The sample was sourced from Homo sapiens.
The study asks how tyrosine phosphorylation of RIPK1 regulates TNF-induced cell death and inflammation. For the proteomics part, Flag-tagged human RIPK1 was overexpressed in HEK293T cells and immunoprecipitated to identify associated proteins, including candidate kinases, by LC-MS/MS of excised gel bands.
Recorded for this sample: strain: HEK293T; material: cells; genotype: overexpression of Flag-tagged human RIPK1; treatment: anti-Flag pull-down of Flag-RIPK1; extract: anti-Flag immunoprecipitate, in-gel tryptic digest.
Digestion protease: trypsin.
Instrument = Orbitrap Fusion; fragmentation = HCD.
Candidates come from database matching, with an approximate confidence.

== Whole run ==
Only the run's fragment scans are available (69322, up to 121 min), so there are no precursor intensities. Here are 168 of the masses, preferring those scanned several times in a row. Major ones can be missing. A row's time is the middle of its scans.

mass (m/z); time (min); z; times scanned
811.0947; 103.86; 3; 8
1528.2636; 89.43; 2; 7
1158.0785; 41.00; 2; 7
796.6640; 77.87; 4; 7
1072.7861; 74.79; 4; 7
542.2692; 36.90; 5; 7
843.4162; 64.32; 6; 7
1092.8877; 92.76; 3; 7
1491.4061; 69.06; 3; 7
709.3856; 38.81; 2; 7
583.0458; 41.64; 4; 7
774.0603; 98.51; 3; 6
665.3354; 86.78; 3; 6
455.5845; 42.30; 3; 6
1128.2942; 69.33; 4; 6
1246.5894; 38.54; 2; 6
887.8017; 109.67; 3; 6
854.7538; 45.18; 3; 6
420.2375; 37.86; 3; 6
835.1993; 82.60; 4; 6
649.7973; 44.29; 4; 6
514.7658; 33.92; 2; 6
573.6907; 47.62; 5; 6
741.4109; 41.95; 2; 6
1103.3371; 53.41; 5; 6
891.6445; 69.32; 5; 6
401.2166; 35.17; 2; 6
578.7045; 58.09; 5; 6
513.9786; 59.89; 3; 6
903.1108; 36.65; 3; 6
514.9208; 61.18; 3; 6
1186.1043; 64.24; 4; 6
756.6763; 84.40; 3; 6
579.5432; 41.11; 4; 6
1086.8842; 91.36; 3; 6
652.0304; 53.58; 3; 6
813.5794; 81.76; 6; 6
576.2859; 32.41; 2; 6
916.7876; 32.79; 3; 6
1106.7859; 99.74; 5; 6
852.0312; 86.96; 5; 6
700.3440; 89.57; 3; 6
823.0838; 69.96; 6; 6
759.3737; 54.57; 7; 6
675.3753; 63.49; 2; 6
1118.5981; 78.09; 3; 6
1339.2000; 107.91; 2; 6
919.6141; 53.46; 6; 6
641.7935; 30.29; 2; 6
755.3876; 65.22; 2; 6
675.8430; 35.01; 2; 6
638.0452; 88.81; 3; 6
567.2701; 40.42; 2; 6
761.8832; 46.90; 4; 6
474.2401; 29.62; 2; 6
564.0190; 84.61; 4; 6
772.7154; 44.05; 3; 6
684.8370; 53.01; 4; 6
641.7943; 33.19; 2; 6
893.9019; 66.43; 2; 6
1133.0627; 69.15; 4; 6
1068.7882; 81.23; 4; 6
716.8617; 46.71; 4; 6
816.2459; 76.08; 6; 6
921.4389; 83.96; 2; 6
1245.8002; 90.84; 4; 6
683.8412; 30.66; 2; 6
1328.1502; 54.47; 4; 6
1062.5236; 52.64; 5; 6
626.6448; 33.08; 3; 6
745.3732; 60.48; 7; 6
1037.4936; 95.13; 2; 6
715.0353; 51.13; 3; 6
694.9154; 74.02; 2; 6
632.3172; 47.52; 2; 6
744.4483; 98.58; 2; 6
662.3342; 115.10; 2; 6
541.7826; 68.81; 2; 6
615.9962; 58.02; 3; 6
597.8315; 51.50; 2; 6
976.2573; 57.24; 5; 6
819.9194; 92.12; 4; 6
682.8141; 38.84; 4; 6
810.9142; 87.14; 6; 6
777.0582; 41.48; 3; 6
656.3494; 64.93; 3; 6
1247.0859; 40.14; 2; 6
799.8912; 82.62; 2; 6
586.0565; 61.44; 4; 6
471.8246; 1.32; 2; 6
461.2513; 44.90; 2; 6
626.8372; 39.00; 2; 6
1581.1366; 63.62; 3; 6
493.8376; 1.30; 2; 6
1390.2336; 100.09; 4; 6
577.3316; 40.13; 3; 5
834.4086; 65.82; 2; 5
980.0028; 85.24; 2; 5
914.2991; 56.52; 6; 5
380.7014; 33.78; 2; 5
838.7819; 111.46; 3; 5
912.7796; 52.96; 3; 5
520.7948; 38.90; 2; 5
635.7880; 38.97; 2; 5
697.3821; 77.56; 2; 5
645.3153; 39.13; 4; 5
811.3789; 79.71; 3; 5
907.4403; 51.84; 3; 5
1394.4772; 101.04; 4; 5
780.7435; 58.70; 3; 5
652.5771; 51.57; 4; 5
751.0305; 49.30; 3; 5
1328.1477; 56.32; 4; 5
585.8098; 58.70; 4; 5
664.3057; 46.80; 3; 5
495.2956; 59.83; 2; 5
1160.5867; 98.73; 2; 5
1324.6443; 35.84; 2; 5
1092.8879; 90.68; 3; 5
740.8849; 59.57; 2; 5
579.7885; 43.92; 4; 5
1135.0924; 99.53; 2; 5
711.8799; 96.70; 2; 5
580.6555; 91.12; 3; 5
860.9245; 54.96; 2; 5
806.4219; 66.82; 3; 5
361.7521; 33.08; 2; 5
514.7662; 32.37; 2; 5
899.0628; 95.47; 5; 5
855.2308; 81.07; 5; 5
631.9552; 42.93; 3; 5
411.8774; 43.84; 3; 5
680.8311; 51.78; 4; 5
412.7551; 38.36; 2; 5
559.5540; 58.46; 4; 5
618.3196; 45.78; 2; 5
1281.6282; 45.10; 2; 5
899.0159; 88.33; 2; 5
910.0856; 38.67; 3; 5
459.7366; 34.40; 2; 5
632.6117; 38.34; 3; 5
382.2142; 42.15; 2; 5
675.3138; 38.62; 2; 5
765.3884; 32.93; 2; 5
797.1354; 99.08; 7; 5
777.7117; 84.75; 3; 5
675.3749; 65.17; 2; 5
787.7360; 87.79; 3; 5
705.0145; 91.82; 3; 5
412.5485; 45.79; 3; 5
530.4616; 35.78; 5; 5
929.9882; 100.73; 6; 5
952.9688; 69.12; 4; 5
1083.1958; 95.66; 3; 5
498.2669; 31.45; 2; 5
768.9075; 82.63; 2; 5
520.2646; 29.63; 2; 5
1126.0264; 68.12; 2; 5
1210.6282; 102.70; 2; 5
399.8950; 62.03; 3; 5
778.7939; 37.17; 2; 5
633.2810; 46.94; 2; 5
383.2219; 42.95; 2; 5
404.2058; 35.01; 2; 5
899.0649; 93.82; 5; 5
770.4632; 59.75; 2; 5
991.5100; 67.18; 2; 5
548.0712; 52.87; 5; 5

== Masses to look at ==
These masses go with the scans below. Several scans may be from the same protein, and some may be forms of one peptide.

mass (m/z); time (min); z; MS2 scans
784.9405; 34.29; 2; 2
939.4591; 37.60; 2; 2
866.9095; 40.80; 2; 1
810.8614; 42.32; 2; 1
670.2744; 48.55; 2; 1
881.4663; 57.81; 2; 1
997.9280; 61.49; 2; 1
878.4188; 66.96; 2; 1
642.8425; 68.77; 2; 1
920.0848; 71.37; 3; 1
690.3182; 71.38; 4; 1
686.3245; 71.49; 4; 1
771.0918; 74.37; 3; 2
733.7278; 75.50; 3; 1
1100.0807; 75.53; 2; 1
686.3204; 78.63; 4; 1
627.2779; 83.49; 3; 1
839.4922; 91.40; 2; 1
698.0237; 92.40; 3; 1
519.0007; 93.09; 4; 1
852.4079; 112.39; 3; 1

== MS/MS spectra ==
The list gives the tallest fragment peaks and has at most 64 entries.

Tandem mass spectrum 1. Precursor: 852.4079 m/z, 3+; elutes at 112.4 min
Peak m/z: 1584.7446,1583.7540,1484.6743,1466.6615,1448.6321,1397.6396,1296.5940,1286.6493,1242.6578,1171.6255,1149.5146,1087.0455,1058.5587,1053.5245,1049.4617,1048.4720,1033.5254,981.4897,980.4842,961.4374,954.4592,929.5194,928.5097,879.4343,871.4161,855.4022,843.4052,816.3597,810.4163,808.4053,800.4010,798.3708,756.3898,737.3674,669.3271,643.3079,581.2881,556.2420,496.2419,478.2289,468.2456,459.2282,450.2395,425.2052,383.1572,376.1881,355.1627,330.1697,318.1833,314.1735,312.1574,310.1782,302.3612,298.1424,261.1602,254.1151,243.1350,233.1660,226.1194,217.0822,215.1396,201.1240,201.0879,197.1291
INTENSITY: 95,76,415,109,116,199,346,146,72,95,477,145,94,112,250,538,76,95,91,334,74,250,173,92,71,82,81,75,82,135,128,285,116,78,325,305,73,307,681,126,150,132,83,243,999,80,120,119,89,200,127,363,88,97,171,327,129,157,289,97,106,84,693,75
Candidate sequences:
  (pyro)-QAAELFLDTVSTFTSYELMDYK [very strong]
From: 26S proteasome non-ATPase regulatory subunit 6 (PSMD6, Q15008)
Fragment assignments: y2 (310.1782), y3 (425.2052), y4 (556.2420), y5 (669.3271), y6 (798.3708), y7 (961.4374), y8 (1048.4720), y9 (1149.5146), y10 (1296.5940), y11 (1397.6396), y12 (1484.6743), y13 (1583.7540), y18++ (1087.0455), b3 (254.1151), b4 (383.1572), b5 (496.2419), b6 (643.3079), b7 (756.3898), b8 (871.4161), y12-H2O (1466.6615), b5-H2O (478.2289), b9-H2O (954.4592), b10-H2O (1053.5245), a3 (226.1194), a4 (355.1627), a5 (468.2456), internal AE (201.0879), internal TV (201.1240), internal EL-CO (215.1396), internal DT (217.0822), internal LF-CO (233.1660), internal EL (243.1350), internal LF (261.1602), internal LDT-H2O (312.1574), internal AEL (314.1735), internal LDT (330.1697), internal FLD (376.1881), y13 isotope (1584.7446)

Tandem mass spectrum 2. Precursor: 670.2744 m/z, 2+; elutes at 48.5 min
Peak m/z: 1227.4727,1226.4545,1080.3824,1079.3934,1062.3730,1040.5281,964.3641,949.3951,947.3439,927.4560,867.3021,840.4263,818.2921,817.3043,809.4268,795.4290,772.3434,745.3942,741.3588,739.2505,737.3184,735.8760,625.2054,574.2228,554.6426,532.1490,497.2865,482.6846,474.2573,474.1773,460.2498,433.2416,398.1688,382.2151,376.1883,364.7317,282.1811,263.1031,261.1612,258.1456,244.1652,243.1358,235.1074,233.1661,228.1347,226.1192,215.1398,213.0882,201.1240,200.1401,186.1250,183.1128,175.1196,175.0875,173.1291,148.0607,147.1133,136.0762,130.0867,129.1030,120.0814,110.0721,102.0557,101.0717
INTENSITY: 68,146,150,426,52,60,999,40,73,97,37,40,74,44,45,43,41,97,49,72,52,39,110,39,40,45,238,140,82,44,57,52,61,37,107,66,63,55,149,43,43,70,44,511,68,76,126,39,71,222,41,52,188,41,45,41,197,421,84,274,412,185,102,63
Candidate sequences:
  IFDPQNPDENE with a sodium ion in place of a proton (+21.982 Da); the site is not settled [strong]
From: Crk-like protein (CRKL, P46109)
Fragment assignments: y1 (148.0607), y5 (625.2054), y6 (739.2505), y7 (867.3021), y8 (964.3641), y9 (1079.3934), y10 (1226.4545), b2 (261.1612), b3 (376.1883), y8-NH3 (947.3439), y9-NH3 (1062.3730), a2 (233.1661), internal DP (213.0882), internal PQ (226.1192), internal FD-CO (235.1074), internal FD (263.1031), imm. Q (101.0717), imm. E (102.0557), imm. F (120.0814)

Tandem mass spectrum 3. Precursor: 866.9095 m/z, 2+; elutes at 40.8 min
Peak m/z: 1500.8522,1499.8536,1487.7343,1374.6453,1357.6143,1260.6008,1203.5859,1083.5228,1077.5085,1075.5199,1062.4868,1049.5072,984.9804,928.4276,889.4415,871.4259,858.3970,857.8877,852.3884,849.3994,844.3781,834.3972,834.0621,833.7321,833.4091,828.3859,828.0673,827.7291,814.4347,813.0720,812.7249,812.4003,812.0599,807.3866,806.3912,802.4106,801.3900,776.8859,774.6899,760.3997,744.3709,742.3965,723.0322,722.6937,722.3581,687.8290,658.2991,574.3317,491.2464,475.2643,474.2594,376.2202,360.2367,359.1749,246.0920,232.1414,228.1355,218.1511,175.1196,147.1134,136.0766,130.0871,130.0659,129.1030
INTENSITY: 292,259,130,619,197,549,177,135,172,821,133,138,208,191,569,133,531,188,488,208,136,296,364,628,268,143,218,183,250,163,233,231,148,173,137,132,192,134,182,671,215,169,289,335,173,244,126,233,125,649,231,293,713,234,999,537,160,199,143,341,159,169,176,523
Candidate sequences:
  MNINGQWEGEVN(deam)GRK [very strong]
From: Crk-like protein (CRKL, P46109)
Fragment assignments: y1 (147.1134), y3 (360.2367), y4 (475.2643), y5 (574.3317), y7 (760.3997), y8 (889.4415), y9 (1075.5199), y10 (1203.5859), y11 (1260.6008), y12 (1374.6453), y12++ (687.8290), y13 (1487.7343), y13++ (744.3709), y14++ (801.3900), b2 (246.0920), b3 (359.1749), b6 (658.2991), b7 (844.3781), y1-H2O (129.1030), y1-NH3 (130.0871), y8-H2O (871.4259), y12-NH3 (1357.6143), prec-NH3++ (858.3970), internal NI (228.1355)

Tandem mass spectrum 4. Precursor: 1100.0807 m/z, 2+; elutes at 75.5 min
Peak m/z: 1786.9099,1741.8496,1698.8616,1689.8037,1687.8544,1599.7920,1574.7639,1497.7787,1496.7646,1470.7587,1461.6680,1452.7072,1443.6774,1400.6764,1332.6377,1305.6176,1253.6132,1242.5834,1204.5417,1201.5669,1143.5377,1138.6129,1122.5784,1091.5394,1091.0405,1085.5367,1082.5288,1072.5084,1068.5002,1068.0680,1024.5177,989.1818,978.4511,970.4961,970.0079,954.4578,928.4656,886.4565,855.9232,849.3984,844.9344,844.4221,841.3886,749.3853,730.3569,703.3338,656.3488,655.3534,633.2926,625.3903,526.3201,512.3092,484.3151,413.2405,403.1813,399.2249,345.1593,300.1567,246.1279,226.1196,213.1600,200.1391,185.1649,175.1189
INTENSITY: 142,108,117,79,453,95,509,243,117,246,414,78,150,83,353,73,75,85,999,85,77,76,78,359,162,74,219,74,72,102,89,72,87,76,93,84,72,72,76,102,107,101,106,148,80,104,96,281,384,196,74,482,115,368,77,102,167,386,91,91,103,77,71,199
Candidate sequences:
  GEILVIIEKPEEQW(ox)WSAR [very weak]
  GEILVIIEKPEEQWW(ox)SAR [very weak]
From: Crk-like protein (CRKL, P46109), if the peptide is right
Fragment assignments (best match): y1 (175.1189), y6 (849.3984), y7 (978.4511), y9 (1204.5417), y10 (1332.6377), y11 (1461.6680), y12 (1574.7639), y13 (1687.8544), y13++ (844.4221), y14 (1786.9099), b3 (300.1567), b4 (413.2405), b5 (512.3092), b6 (625.3903), y5-H2O (703.3338), y11-H2O (1443.6774), a5 (484.3151), internal LV-CO (185.1649), internal LV (213.1600), internal WSA (345.1593)

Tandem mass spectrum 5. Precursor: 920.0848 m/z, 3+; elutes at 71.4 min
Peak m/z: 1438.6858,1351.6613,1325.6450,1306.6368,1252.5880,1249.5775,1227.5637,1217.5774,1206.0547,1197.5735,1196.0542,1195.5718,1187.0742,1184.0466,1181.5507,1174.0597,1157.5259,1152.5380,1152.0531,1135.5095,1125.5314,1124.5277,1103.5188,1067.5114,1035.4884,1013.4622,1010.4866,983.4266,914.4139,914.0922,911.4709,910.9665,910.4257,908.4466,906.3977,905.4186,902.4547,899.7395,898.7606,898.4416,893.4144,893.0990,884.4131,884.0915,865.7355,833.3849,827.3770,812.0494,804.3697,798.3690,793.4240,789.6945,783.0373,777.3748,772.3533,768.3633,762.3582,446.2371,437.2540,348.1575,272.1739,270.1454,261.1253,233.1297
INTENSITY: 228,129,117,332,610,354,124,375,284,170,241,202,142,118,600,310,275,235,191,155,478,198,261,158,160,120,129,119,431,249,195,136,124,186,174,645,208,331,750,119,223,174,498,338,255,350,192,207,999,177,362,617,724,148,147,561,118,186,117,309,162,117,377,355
Candidate sequences:
  YPSPPM(ox)GSVSAPNLPTAEDNLEYVR plus a calcium ion in place of two protons (+37.947 Da), site not determined [very weak]
From: Crk-like protein (CRKL, P46109), if the peptide is right
Fragment assignments: y3 (437.2540), y6 (793.4240), y7 (908.4466), y19++ (1035.4884), y21++ (1157.5259), y22++ (1206.0547), y22+++ (804.3697), y23++ (1249.5775), y23+++ (833.3849), y24+++ (865.7355), b2 (261.1253), b3 (348.1575), y16-NH3++ (905.4186), y21-CH4SO++ (1125.5314), y22-CH4SO++ (1174.0597), y23-CH4SO++ (1217.5774), a2 (233.1297), prec-CH4SO+++ (898.7606), prec-H2O+++ (914.0922), prec-NH3+++ (914.4139), internal PTA (270.1454)

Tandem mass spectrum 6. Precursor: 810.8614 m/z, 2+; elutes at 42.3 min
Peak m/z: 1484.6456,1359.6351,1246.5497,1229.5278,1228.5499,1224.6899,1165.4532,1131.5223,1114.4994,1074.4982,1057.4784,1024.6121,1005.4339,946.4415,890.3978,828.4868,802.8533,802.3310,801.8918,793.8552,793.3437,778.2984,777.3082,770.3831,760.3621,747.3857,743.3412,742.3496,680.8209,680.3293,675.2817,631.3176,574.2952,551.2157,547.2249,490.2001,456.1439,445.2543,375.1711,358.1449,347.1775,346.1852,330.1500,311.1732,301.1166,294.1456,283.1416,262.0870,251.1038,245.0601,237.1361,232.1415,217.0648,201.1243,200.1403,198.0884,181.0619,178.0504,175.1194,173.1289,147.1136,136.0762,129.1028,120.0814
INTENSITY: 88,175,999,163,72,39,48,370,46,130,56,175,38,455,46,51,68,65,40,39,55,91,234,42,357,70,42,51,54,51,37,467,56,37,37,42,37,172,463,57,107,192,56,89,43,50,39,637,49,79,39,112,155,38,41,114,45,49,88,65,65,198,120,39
Candidate sequences:
  M(ox)NIN(deam)GQWEGEVNGR [very strong]
From: Crk-like protein (CRKL, P46109)
Fragment assignments: y1 (175.1194), y2 (232.1415), y3 (346.1852), y4 (445.2543), y5 (574.2952), y6 (631.3176), y7 (760.3621), y8 (946.4415), y9 (1074.4982), y10 (1131.5223), y11 (1246.5497), y12 (1359.6351), b2 (262.0870), b3 (375.1711), b4 (490.2001), b5 (547.2249), b6 (675.2817), y7-H2O (742.3496), y7-NH3 (743.3412), y9-NH3 (1057.4784), y10-NH3 (1114.4994), y11-H2O (1228.5499), y11-NH3 (1229.5278), b2-CH4SO (198.0884), b2-NH3 (245.0601), b3-CH4SO (311.1732), b3-NH3 (358.1449), a3 (347.1775), internal N(deam)GQ (301.1166)

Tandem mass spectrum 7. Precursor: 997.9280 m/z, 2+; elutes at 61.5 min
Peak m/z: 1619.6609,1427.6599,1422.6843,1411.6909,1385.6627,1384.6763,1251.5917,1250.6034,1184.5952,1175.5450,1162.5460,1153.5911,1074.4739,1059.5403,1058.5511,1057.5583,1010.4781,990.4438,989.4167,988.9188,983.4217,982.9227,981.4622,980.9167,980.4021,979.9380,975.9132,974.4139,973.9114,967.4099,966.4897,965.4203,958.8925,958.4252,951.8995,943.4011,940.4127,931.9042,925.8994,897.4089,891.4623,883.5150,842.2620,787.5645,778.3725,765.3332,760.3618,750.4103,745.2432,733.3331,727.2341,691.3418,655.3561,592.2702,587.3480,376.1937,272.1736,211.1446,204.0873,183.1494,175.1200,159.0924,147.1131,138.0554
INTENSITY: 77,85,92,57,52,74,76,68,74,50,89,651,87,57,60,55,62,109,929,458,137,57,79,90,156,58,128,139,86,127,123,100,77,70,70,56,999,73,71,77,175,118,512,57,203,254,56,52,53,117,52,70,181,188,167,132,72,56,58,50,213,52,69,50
Candidate sequences:
  DSSTC(cam)PGDYVLSVSENSR and a sodium ion in place of a proton (+21.982 Da), position not fixed by the fragments [strong]
From: Crk-like protein (CRKL, P46109)
Fragment assignments: y1 (175.1200), y3 (376.1937), y5 (592.2702), y6 (691.3418), y7 (778.3725), y8 (891.4623), y10 (1153.5911), y13 (1422.6843), b7 (727.2341), b8 (842.2620), b15 (1619.6609), y7-H2O (760.3618), y11-H2O (1250.6034), y11-NH3 (1251.5917), prec-H2O++ (988.9188), prec-NH3++ (989.4167)

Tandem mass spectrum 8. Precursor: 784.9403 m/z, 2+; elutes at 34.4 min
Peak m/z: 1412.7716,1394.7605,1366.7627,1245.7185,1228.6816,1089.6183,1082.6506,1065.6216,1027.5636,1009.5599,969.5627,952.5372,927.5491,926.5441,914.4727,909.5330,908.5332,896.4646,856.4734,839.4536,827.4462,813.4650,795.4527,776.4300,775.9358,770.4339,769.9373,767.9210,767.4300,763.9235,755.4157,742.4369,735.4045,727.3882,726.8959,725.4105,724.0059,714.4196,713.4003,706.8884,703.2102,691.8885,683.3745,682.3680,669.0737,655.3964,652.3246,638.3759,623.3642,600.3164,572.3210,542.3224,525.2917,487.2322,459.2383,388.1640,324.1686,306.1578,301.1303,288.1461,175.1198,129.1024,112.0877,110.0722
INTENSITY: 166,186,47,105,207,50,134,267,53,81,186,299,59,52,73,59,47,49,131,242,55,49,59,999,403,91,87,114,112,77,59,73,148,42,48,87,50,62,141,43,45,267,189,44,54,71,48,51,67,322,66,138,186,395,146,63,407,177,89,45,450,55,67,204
Candidate sequences:
  VSHYIINSLPNRR [very strong]
From: Crk-like protein (CRKL, P46109)
Fragment assignments: y1 (175.1198), y4 (542.3224), y5 (655.3964), y6 (742.4369), y7 (856.4734), y8 (969.5627), y9 (1082.6506), y10 (1245.7185), y10++ (623.3642), y11++ (691.8885), y12++ (735.4045), b3 (324.1686), b4 (487.2322), b5 (600.3164), b6 (713.4003), b7 (827.4462), b8 (914.4727), b9 (1027.5636), b12 (1394.7605), y4-NH3 (525.2917), y5-NH3 (638.3759), y6-NH3 (725.4105), y7-NH3 (839.4536), y8-NH3 (952.5372), y9-NH3 (1065.6216), y10-NH3 (1228.6816), y11-NH3++ (683.3745), y12-NH3++ (726.8959), b3-H2O (306.1578), b8-H2O (896.4646), b9-H2O (1009.5599), a4 (459.2383), a5 (572.3210), a12 (1366.7627), prec-H2O++ (775.9358), prec-NH3++ (776.4300), internal HY (301.1303), internal SHY (388.1640), imm. H (110.0722), imm. R-NH3 (112.0877)

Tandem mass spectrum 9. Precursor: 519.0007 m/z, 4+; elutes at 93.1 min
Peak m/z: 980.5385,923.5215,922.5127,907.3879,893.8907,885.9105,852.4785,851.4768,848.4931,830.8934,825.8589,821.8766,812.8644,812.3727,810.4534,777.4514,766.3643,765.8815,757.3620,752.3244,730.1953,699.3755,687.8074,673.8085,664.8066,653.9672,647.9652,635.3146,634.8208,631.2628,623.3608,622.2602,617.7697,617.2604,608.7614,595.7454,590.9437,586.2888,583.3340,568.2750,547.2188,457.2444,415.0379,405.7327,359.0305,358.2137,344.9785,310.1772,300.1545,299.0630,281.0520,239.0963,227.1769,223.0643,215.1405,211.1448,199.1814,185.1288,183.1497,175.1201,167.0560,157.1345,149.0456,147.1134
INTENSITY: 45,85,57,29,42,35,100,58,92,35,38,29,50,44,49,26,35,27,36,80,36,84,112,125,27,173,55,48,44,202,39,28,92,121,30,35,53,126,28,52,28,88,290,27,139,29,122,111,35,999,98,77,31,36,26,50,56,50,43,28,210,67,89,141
Candidate sequences:
  IGDQEFDHLPALLEFYK with a calcium ion in place of two protons (+37.947 Da); the site is not settled [strong]
From: Crk-like protein (CRKL, P46109)
Fragment assignments: y1 (147.1134), y2 (310.1772), y3 (457.2444), y4 (586.2888), y5 (699.3755), y16+++ (653.9672), b9++ (547.2188), b10++ (595.7454), b11++ (631.2628), b12++ (687.8074), y4-H2O (568.2750), y12-NH3++ (757.3620), y13-NH3++ (821.8766), y14-NH3++ (885.9105), b11-H2O++ (622.2602)

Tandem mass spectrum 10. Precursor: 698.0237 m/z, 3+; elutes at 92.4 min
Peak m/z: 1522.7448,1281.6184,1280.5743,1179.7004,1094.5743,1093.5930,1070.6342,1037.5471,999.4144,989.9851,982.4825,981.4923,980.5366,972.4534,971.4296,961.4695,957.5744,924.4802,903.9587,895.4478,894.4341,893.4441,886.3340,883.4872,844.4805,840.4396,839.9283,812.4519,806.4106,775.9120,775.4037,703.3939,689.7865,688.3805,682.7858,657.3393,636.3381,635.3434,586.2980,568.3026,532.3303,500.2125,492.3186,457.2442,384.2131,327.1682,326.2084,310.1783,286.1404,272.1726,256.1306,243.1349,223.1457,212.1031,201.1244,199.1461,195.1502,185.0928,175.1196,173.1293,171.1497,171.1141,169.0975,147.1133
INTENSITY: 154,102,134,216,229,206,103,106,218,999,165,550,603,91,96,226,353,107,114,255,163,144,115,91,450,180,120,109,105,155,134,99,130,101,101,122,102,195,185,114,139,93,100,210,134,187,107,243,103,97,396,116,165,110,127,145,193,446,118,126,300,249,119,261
Against scan 9, the neutral mass is about 19.08 Da heavier. Shared peaks include scan 9's y1, y2, y3 and y4.
Candidate sequences:
  IGDQEFDH(cam)LPALLEFYK [moderate]
  IGDQEFD(cam)HLPALLEFYK [very weak]
From: Crk-like protein (CRKL, P46109), if the peptide is right
Fragment assignments (best match): y1 (147.1133), y2 (310.1783), y3 (457.2442), y4 (586.2980), y6 (812.4519), y7 (883.4872), y8 (980.5366), y12++ (775.4037), y13++ (839.9283), y14++ (903.9587), y15++ (961.4695), y16++ (989.9851), b2 (171.1141), b3 (286.1404), b8 (999.4144), b8++ (500.2125), b11 (1280.5743), y10-H2O++ (635.3434), y14-NH3++ (895.4478), y12++ isotope (775.9120)

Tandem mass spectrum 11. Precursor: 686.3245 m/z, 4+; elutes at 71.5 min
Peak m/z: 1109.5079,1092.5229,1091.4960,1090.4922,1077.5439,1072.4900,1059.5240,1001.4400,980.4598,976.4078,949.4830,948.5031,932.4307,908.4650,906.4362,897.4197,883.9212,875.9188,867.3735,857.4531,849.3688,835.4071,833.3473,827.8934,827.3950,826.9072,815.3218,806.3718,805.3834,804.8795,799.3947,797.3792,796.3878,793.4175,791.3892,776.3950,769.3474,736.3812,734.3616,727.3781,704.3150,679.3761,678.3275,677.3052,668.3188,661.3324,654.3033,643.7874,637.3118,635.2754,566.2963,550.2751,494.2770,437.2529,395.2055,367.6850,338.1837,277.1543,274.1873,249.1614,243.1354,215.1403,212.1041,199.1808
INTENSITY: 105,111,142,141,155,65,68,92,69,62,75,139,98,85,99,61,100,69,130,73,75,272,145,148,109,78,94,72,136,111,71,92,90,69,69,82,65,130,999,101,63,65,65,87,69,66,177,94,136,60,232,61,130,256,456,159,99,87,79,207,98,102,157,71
Candidate sequences:
  YPSPPM(ox)GSVSAPNLPTAEDNLEYVR, carrying a sodium ion in place of a proton (+21.982 Da) at an undetermined site [very weak]
From: Crk-like protein (CRKL, P46109), if the peptide is right
Fragment assignments: y2 (274.1873), y3 (437.2529), y4 (566.2963), y5 (679.3761), y6 (793.4175), y7 (908.4650), y14++ (826.9072), b8 (833.3473), b9 (932.4307), b11 (1090.4922), y6-NH3 (776.3950), y16-NH3++ (897.4197), b10-H2O (1001.4400), b11-H2O (1072.4900), b11 isotope (1091.4960)

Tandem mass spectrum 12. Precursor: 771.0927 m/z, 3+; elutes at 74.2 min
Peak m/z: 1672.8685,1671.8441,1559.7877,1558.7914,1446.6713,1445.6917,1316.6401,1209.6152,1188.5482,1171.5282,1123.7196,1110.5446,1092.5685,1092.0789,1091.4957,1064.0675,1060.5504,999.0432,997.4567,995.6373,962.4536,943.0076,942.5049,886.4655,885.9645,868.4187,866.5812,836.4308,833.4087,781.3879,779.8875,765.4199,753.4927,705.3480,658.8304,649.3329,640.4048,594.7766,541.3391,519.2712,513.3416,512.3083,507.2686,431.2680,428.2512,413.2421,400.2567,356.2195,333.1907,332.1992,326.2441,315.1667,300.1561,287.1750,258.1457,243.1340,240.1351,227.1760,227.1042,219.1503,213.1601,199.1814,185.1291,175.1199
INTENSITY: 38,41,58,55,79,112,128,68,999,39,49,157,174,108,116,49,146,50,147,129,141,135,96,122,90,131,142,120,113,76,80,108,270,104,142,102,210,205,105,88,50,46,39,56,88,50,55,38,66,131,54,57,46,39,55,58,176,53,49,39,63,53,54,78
Candidate sequences:
  KGEILVIIEKPEEQWWSAR [very strong]
From: Crk-like protein (CRKL, P46109)
Fragment assignments: y1 (175.1199), y3 (333.1907), y4 (519.2712), y5 (705.3480), y6 (833.4087), y7 (962.4536), y8 (1091.4957), y9 (1188.5482), y9++ (594.7766), y10 (1316.6401), y10++ (658.8304), y11 (1445.6917), y12 (1558.7914), y12++ (779.8875), y13 (1671.8441), y13++ (836.4308), y14++ (885.9645), y15++ (942.5049), y16++ (999.0432), y18++ (1092.0789), b3 (315.1667), b4 (428.2512), b5 (541.3391), b6 (640.4048), b7 (753.4927), b8 (866.5812), b10 (1123.7196), y9-NH3 (1171.5282), b18-NH3++ (1060.5504), a3 (287.1750), a4 (400.2567), a5 (513.3416), prec-NH3+++ (765.4199), internal IL-CO (199.1814), internal LV (213.1601), internal PE (227.1042), internal IL (227.1760), internal EK-H2O (240.1351), internal EI (243.1340), internal EK (258.1457), internal GEI (300.1561), internal ILV (326.2441), internal EIL (356.2195), internal GEIL (413.2421), y14++ isotope (886.4655), y15++ isotope (943.0076), y12 isotope (1559.7877)

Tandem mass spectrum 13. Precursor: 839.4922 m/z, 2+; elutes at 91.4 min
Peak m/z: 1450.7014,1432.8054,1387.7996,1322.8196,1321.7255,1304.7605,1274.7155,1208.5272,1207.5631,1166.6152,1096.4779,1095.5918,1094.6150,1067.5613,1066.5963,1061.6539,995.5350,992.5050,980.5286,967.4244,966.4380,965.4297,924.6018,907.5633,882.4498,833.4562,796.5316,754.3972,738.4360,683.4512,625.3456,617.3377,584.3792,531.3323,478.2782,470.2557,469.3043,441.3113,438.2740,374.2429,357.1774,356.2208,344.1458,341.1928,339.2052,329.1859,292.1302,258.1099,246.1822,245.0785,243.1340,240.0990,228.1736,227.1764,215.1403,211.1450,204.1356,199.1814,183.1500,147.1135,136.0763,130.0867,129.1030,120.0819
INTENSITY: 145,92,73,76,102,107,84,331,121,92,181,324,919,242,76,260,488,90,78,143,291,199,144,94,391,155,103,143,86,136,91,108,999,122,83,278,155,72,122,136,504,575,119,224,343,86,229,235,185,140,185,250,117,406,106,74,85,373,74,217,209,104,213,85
Candidate sequences:
  (ac)-SQVLFHQLVPLQVK [very strong]
From: Spindle assembly abnormal protein 6 homolog (SASS6, Q6UVJ0)
Fragment assignments: y1 (147.1135), y2 (246.1822), y3 (374.2429), y5 (584.3792), y6 (683.4512), y7 (796.5316), y8 (924.6018), y9 (1061.6539), y9++ (531.3323), b2 (258.1099), b3 (357.1774), b4 (470.2557), b5 (617.3377), b6 (754.3972), b7 (882.4498), b8 (995.5350), b9 (1094.6150), b11 (1304.7605), b12 (1432.8054), y1-H2O (129.1030), y1-NH3 (130.0867), y2-H2O (228.1736), y8-NH3 (907.5633), b2-H2O (240.0990), a3 (329.1859), internal PL-CO (183.1500), internal PL (211.1450), internal PLQ (339.2052), internal QLVP (438.2740), internal HQLV (478.2782), imm. F (120.0819)

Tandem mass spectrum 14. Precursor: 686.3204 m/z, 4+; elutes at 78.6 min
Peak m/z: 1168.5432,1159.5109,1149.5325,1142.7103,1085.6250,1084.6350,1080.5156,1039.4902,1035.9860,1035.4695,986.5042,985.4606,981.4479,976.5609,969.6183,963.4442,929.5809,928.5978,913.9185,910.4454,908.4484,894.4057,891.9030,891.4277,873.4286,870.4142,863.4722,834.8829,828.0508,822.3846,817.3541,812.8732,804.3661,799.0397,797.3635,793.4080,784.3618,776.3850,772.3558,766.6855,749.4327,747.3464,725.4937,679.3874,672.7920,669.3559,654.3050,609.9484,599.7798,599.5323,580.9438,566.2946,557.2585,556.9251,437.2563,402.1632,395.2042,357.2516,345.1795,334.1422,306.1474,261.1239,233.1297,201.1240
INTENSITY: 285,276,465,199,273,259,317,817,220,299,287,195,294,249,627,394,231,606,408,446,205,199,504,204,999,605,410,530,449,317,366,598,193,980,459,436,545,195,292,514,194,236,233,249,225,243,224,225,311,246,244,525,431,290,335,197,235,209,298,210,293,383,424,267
Candidate sequences:
  YPSPPMGSVSAPNLPTAEDNLEYVR, carrying a calcium ion in place of two protons (+37.947 Da) at an undetermined site [strong]
From: Crk-like protein (CRKL, P46109)
Fragment assignments: y3 (437.2563), y4 (566.2946), y5 (679.3874), y6 (793.4080), y7 (908.4484), y11++ (672.7920), y14++ (834.8829), y15++ (870.4142), y16++ (913.9185), y17++ (963.4442), y19++ (1035.4695), y21++ (1149.5325), y22++++ (599.5323), b2 (261.1239), b8 (817.3541), y6-NH3 (776.3850), y7-NH3 (891.4277), b10-H2O (985.4606), a2 (233.1297), internal SVSA (345.1795), y22++++ isotope (599.7798)

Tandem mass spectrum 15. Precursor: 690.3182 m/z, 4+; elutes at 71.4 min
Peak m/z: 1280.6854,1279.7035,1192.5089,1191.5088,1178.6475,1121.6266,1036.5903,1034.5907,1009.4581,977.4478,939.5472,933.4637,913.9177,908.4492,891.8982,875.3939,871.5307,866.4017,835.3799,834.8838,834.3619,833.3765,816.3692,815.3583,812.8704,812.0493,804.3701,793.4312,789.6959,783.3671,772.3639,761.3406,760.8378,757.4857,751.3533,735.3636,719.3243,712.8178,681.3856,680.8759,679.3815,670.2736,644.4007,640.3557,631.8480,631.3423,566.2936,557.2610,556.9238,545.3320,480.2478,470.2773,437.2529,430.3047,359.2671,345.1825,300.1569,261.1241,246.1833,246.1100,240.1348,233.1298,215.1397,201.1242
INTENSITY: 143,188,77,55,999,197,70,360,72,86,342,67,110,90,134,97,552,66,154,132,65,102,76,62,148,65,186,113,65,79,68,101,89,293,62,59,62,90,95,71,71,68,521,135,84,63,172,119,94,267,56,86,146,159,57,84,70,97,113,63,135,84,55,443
Candidate sequences:
  YPSPPM(ox)GSVSAPNLPTAEDNLEYVR with a calcium ion in place of two protons (+37.947 Da); the site is not settled [very weak]
From: Crk-like protein (CRKL, P46109), if the peptide is right
Fragment assignments: y3 (437.2529), y4 (566.2936), y5 (679.3815), y6 (793.4312), y7 (908.4492), y14++ (834.8838), y16++ (913.9177), b2 (261.1241), a2 (233.1298), y14++ isotope (835.3799)

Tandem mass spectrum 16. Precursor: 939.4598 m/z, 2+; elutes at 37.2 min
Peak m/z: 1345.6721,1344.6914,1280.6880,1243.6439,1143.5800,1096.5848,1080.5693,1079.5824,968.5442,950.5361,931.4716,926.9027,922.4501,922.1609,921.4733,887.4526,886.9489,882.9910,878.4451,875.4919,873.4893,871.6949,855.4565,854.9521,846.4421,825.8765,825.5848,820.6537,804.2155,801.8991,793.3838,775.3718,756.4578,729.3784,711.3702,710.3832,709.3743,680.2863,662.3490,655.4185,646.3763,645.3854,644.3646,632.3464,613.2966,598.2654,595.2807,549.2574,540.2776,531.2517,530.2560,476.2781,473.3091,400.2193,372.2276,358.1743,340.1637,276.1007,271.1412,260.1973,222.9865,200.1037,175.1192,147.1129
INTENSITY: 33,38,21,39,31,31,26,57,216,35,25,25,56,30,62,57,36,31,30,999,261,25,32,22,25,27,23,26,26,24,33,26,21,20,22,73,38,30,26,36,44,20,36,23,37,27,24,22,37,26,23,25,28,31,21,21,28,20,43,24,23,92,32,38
Candidate sequences: no confident match

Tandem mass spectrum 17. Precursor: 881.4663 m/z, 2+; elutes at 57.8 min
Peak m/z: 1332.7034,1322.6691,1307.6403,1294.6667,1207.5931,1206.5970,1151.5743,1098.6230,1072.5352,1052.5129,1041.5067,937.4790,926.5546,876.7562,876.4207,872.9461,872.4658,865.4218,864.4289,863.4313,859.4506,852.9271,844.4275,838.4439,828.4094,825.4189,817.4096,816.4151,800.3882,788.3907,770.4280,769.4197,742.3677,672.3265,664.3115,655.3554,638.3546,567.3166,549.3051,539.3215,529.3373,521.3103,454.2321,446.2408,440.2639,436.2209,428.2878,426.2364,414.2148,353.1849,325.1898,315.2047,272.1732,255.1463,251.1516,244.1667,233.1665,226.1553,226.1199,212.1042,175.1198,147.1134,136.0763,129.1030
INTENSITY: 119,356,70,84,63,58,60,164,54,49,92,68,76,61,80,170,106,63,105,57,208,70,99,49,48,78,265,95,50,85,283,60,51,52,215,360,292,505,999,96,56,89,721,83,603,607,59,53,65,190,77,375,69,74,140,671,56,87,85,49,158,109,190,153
Candidate sequences:
  IHYLDTTTLIEPAPR and a sodium ion in place of a proton (+21.982 Da), position not fixed by the fragments [weak]
From: Crk-like protein (CRKL, P46109), if the peptide is right
Fragment assignments: y1 (175.1198), y2 (272.1732), y4 (440.2639), y10 (1098.6230), b2 (251.1516), b3 (414.2148), b5 (664.3115), b11 (1322.6691), y2-NH3 (255.1463), y14-NH3++ (816.4151), a11 (1294.6667), prec-H2O++ (872.4658), prec-NH3++ (872.9461), imm. Y (136.0763)

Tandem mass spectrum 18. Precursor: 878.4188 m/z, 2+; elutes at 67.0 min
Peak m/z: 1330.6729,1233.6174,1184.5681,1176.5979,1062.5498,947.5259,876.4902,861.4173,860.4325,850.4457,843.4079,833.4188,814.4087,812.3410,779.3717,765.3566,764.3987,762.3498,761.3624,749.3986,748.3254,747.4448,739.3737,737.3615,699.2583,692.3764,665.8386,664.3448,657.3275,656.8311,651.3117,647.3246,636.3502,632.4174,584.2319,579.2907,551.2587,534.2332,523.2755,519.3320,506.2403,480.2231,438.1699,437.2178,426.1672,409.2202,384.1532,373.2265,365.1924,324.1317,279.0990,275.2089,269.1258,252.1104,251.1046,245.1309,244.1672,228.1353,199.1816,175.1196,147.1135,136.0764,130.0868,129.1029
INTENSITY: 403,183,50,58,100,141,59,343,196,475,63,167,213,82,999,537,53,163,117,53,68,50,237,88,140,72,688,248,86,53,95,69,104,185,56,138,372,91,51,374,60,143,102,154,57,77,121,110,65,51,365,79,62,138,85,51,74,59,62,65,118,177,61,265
Candidate sequences:
  YDFPGNDAEDLPFKK [very strong]
From: Crk-like protein (CRKL, P46109)
Fragment assignments: y1 (147.1135), y2 (275.2089), y4 (519.3320), y5 (632.4174), y6 (747.4448), y7 (876.4902), y8 (947.5259), y9 (1062.5498), y10 (1176.5979), y11 (1233.6174), y12 (1330.6729), y12++ (665.8386), y13++ (739.3737), b2 (279.0990), b3 (426.1672), y1-H2O (129.1029), y1-NH3 (130.0868), y12-H2O++ (656.8311), y12-NH3++ (657.3275), a2 (251.1046), internal PGN (269.1258), internal PFK (373.2265), internal PGND (384.1532), internal PGNDAE (584.2319), imm. Y (136.0764)

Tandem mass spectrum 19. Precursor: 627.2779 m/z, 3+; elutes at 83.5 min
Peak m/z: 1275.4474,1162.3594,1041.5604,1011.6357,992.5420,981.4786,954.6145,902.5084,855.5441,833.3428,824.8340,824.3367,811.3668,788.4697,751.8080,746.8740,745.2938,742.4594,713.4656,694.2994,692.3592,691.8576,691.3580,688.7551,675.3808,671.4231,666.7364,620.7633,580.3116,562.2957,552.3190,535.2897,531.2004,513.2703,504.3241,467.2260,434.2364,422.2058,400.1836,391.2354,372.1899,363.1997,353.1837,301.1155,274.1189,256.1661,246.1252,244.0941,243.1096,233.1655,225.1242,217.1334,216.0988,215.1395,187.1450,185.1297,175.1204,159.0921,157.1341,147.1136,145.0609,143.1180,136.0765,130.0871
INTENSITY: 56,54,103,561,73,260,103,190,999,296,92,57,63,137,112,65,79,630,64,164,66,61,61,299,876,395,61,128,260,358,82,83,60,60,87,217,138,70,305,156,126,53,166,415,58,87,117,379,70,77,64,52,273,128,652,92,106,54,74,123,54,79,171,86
Candidate sequences:
  TLYDFPGNDAEDLPFK with a calcium ion in place of two protons (+37.947 Da) (unlocalised) [weak]
From: Crk-like protein (CRKL, P46109), if the peptide is right
Fragment assignments: y1 (147.1136), y3 (391.2354), y4 (504.3241), y11++ (620.7633), y12++ (694.2994), y13++ (751.8080), y14++ (833.3428), b2 (215.1395), y1-NH3 (130.0871), y14-H2O++ (824.3367), y14-NH3++ (824.8340), a2 (187.1450), imm. Y (136.0765)

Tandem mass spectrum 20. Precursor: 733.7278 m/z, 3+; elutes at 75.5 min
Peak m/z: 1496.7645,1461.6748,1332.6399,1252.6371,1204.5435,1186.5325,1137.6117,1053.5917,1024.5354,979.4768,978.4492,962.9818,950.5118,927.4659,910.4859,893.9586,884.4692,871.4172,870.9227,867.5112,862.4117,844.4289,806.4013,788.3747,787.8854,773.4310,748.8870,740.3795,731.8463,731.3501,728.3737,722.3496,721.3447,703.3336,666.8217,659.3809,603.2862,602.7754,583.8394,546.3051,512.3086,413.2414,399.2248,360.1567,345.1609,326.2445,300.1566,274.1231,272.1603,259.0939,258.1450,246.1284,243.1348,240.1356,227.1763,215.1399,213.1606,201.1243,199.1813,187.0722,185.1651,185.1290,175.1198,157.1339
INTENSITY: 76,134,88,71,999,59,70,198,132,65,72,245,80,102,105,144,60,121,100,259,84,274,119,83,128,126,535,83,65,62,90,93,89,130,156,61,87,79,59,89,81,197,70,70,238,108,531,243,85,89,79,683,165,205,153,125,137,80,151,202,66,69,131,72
Candidate sequences:
  GEILVIIEKPEEQW(ox)WSAR [very weak]
  GEILVIIEKPEEQWW(ox)SAR [very weak]
From: Crk-like protein (CRKL, P46109), if the peptide is right
Fragment assignments (best match): y1 (175.1198), y5 (721.3447), y7 (978.4492), y9 (1204.5435), y9++ (602.7754), y10 (1332.6399), y10++ (666.8217), y11 (1461.6748), y11++ (731.3501), y12++ (787.8854), y13++ (844.4289), y14++ (893.9586), y15++ (950.5118), b2 (187.0722), b3 (300.1566), b4 (413.2414), b5 (512.3086), y5-H2O (703.3336), y9-H2O (1186.5325), a3 (272.1603), internal LV-CO (185.1651), internal IL-CO (199.1813), internal LV (213.1606), internal EI-CO (215.1399), internal IL (227.1763), internal EK-H2O (240.1356), internal EI (243.1348), internal EK (258.1450), internal EE (259.0939), internal ILV (326.2445), y11++ isotope (731.8463)

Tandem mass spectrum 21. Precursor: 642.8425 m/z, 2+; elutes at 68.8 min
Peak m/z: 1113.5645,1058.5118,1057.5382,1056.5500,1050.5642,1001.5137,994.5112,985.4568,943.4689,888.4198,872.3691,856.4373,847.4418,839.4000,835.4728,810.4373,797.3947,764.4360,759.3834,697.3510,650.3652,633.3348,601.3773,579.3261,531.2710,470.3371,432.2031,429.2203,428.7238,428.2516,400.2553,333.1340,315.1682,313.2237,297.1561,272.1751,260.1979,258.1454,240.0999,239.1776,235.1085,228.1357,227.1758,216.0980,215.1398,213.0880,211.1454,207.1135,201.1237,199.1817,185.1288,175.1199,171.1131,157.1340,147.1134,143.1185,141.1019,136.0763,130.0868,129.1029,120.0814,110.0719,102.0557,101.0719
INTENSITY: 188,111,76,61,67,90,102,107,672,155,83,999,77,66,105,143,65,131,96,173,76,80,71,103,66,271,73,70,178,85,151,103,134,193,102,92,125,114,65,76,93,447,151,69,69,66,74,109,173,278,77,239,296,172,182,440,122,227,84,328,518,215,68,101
Candidate sequences:
  FSTNAYMPLLK [very strong]
From: tRNA (guanosine(18)-2'-O)-methyltransferase TARBP1 (TARBP1, Q13395)
Fragment assignments: y1 (147.1134), y2 (260.1979), y4 (470.3371), y5 (601.3773), y6 (764.4360), y7 (835.4728), y9 (1050.5642), b2 (235.1085), y1-H2O (129.1029), y1-NH3 (130.0868), a2 (207.1135), imm. F (120.0814), imm. Y (136.0763)

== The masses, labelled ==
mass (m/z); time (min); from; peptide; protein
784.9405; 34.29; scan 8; VSHYIINSLPNRR; CRKL
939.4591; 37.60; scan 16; not assigned; -
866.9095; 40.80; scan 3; MNINGQWEGEVN(deam)GRK; CRKL
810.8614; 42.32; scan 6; M(ox)NIN(deam)GQWEGEVNGR; CRKL
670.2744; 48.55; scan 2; IFDPQNPDENE, carrying a sodium ion in place of a proton (+21.982 Da) at an undetermined site; CRKL
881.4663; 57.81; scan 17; IHYLDTTTLIEPAPR plus a sodium ion in place of a proton (+21.982 Da), site not determined (only a guess); CRKL, if the peptide is right
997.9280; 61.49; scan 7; DSSTC(cam)PGDYVLSVSENSR with a sodium ion in place of a proton (+21.982 Da); the site is not settled; CRKL
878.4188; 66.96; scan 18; YDFPGNDAEDLPFKK; CRKL
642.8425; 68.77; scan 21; FSTNAYMPLLK; TARBP1
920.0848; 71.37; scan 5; YPSPPM(ox)GSVSAPNLPTAEDNLEYVR with a calcium ion in place of two protons (+37.947 Da) (unlocalised) (only a guess); CRKL, if the peptide is right
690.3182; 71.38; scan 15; YPSPPM(ox)GSVSAPNLPTAEDNLEYVR + a calcium ion in place of two protons (+37.947 Da) (site open) (only a guess); CRKL, if the peptide is right
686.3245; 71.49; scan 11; YPSPPM(ox)GSVSAPNLPTAEDNLEYVR with a sodium ion in place of a proton (+21.982 Da); the site is not settled (only a guess); CRKL, if the peptide is right
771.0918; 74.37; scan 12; KGEILVIIEKPEEQWWSAR; CRKL
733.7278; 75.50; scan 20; GEILVIIEKPEEQW(ox)WSAR (only a guess); CRKL, if the peptide is right
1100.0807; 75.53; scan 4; GEILVIIEKPEEQW(ox)WSAR (only a guess); CRKL, if the peptide is right
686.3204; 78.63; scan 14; YPSPPMGSVSAPNLPTAEDNLEYVR with a calcium ion in place of two protons (+37.947 Da); the site is not settled; CRKL
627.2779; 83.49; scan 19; TLYDFPGNDAEDLPFK + a calcium ion in place of two protons (+37.947 Da) (site open) (only a guess); CRKL, if the peptide is right
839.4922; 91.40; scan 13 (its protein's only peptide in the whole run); (ac)-SQVLFHQLVPLQVK; SASS6 (rests on one peptide)
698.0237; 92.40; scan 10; IGDQEFDH(cam)LPALLEFYK (uncertain); CRKL, if the peptide is right
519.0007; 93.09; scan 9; IGDQEFDHLPALLEFYK, carrying a calcium ion in place of two protons (+37.947 Da) at an undetermined site; CRKL
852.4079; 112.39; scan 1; (pyro)-QAAELFLDTVSTFTSYELMDYK; PSMD6

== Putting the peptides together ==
- Scans 2, 3, 6, 7, 8, 9, 12, 14 and 18: 9 peptides of Crk-like protein (CRKL, P46109). These scans cover residues 40-70, 73-89, 105-129, 132-164, 269-283 and 293-303 of its 303 residues. Scans 4, 5, 10, 11, 15, 17, 19 and 20 may belong here too.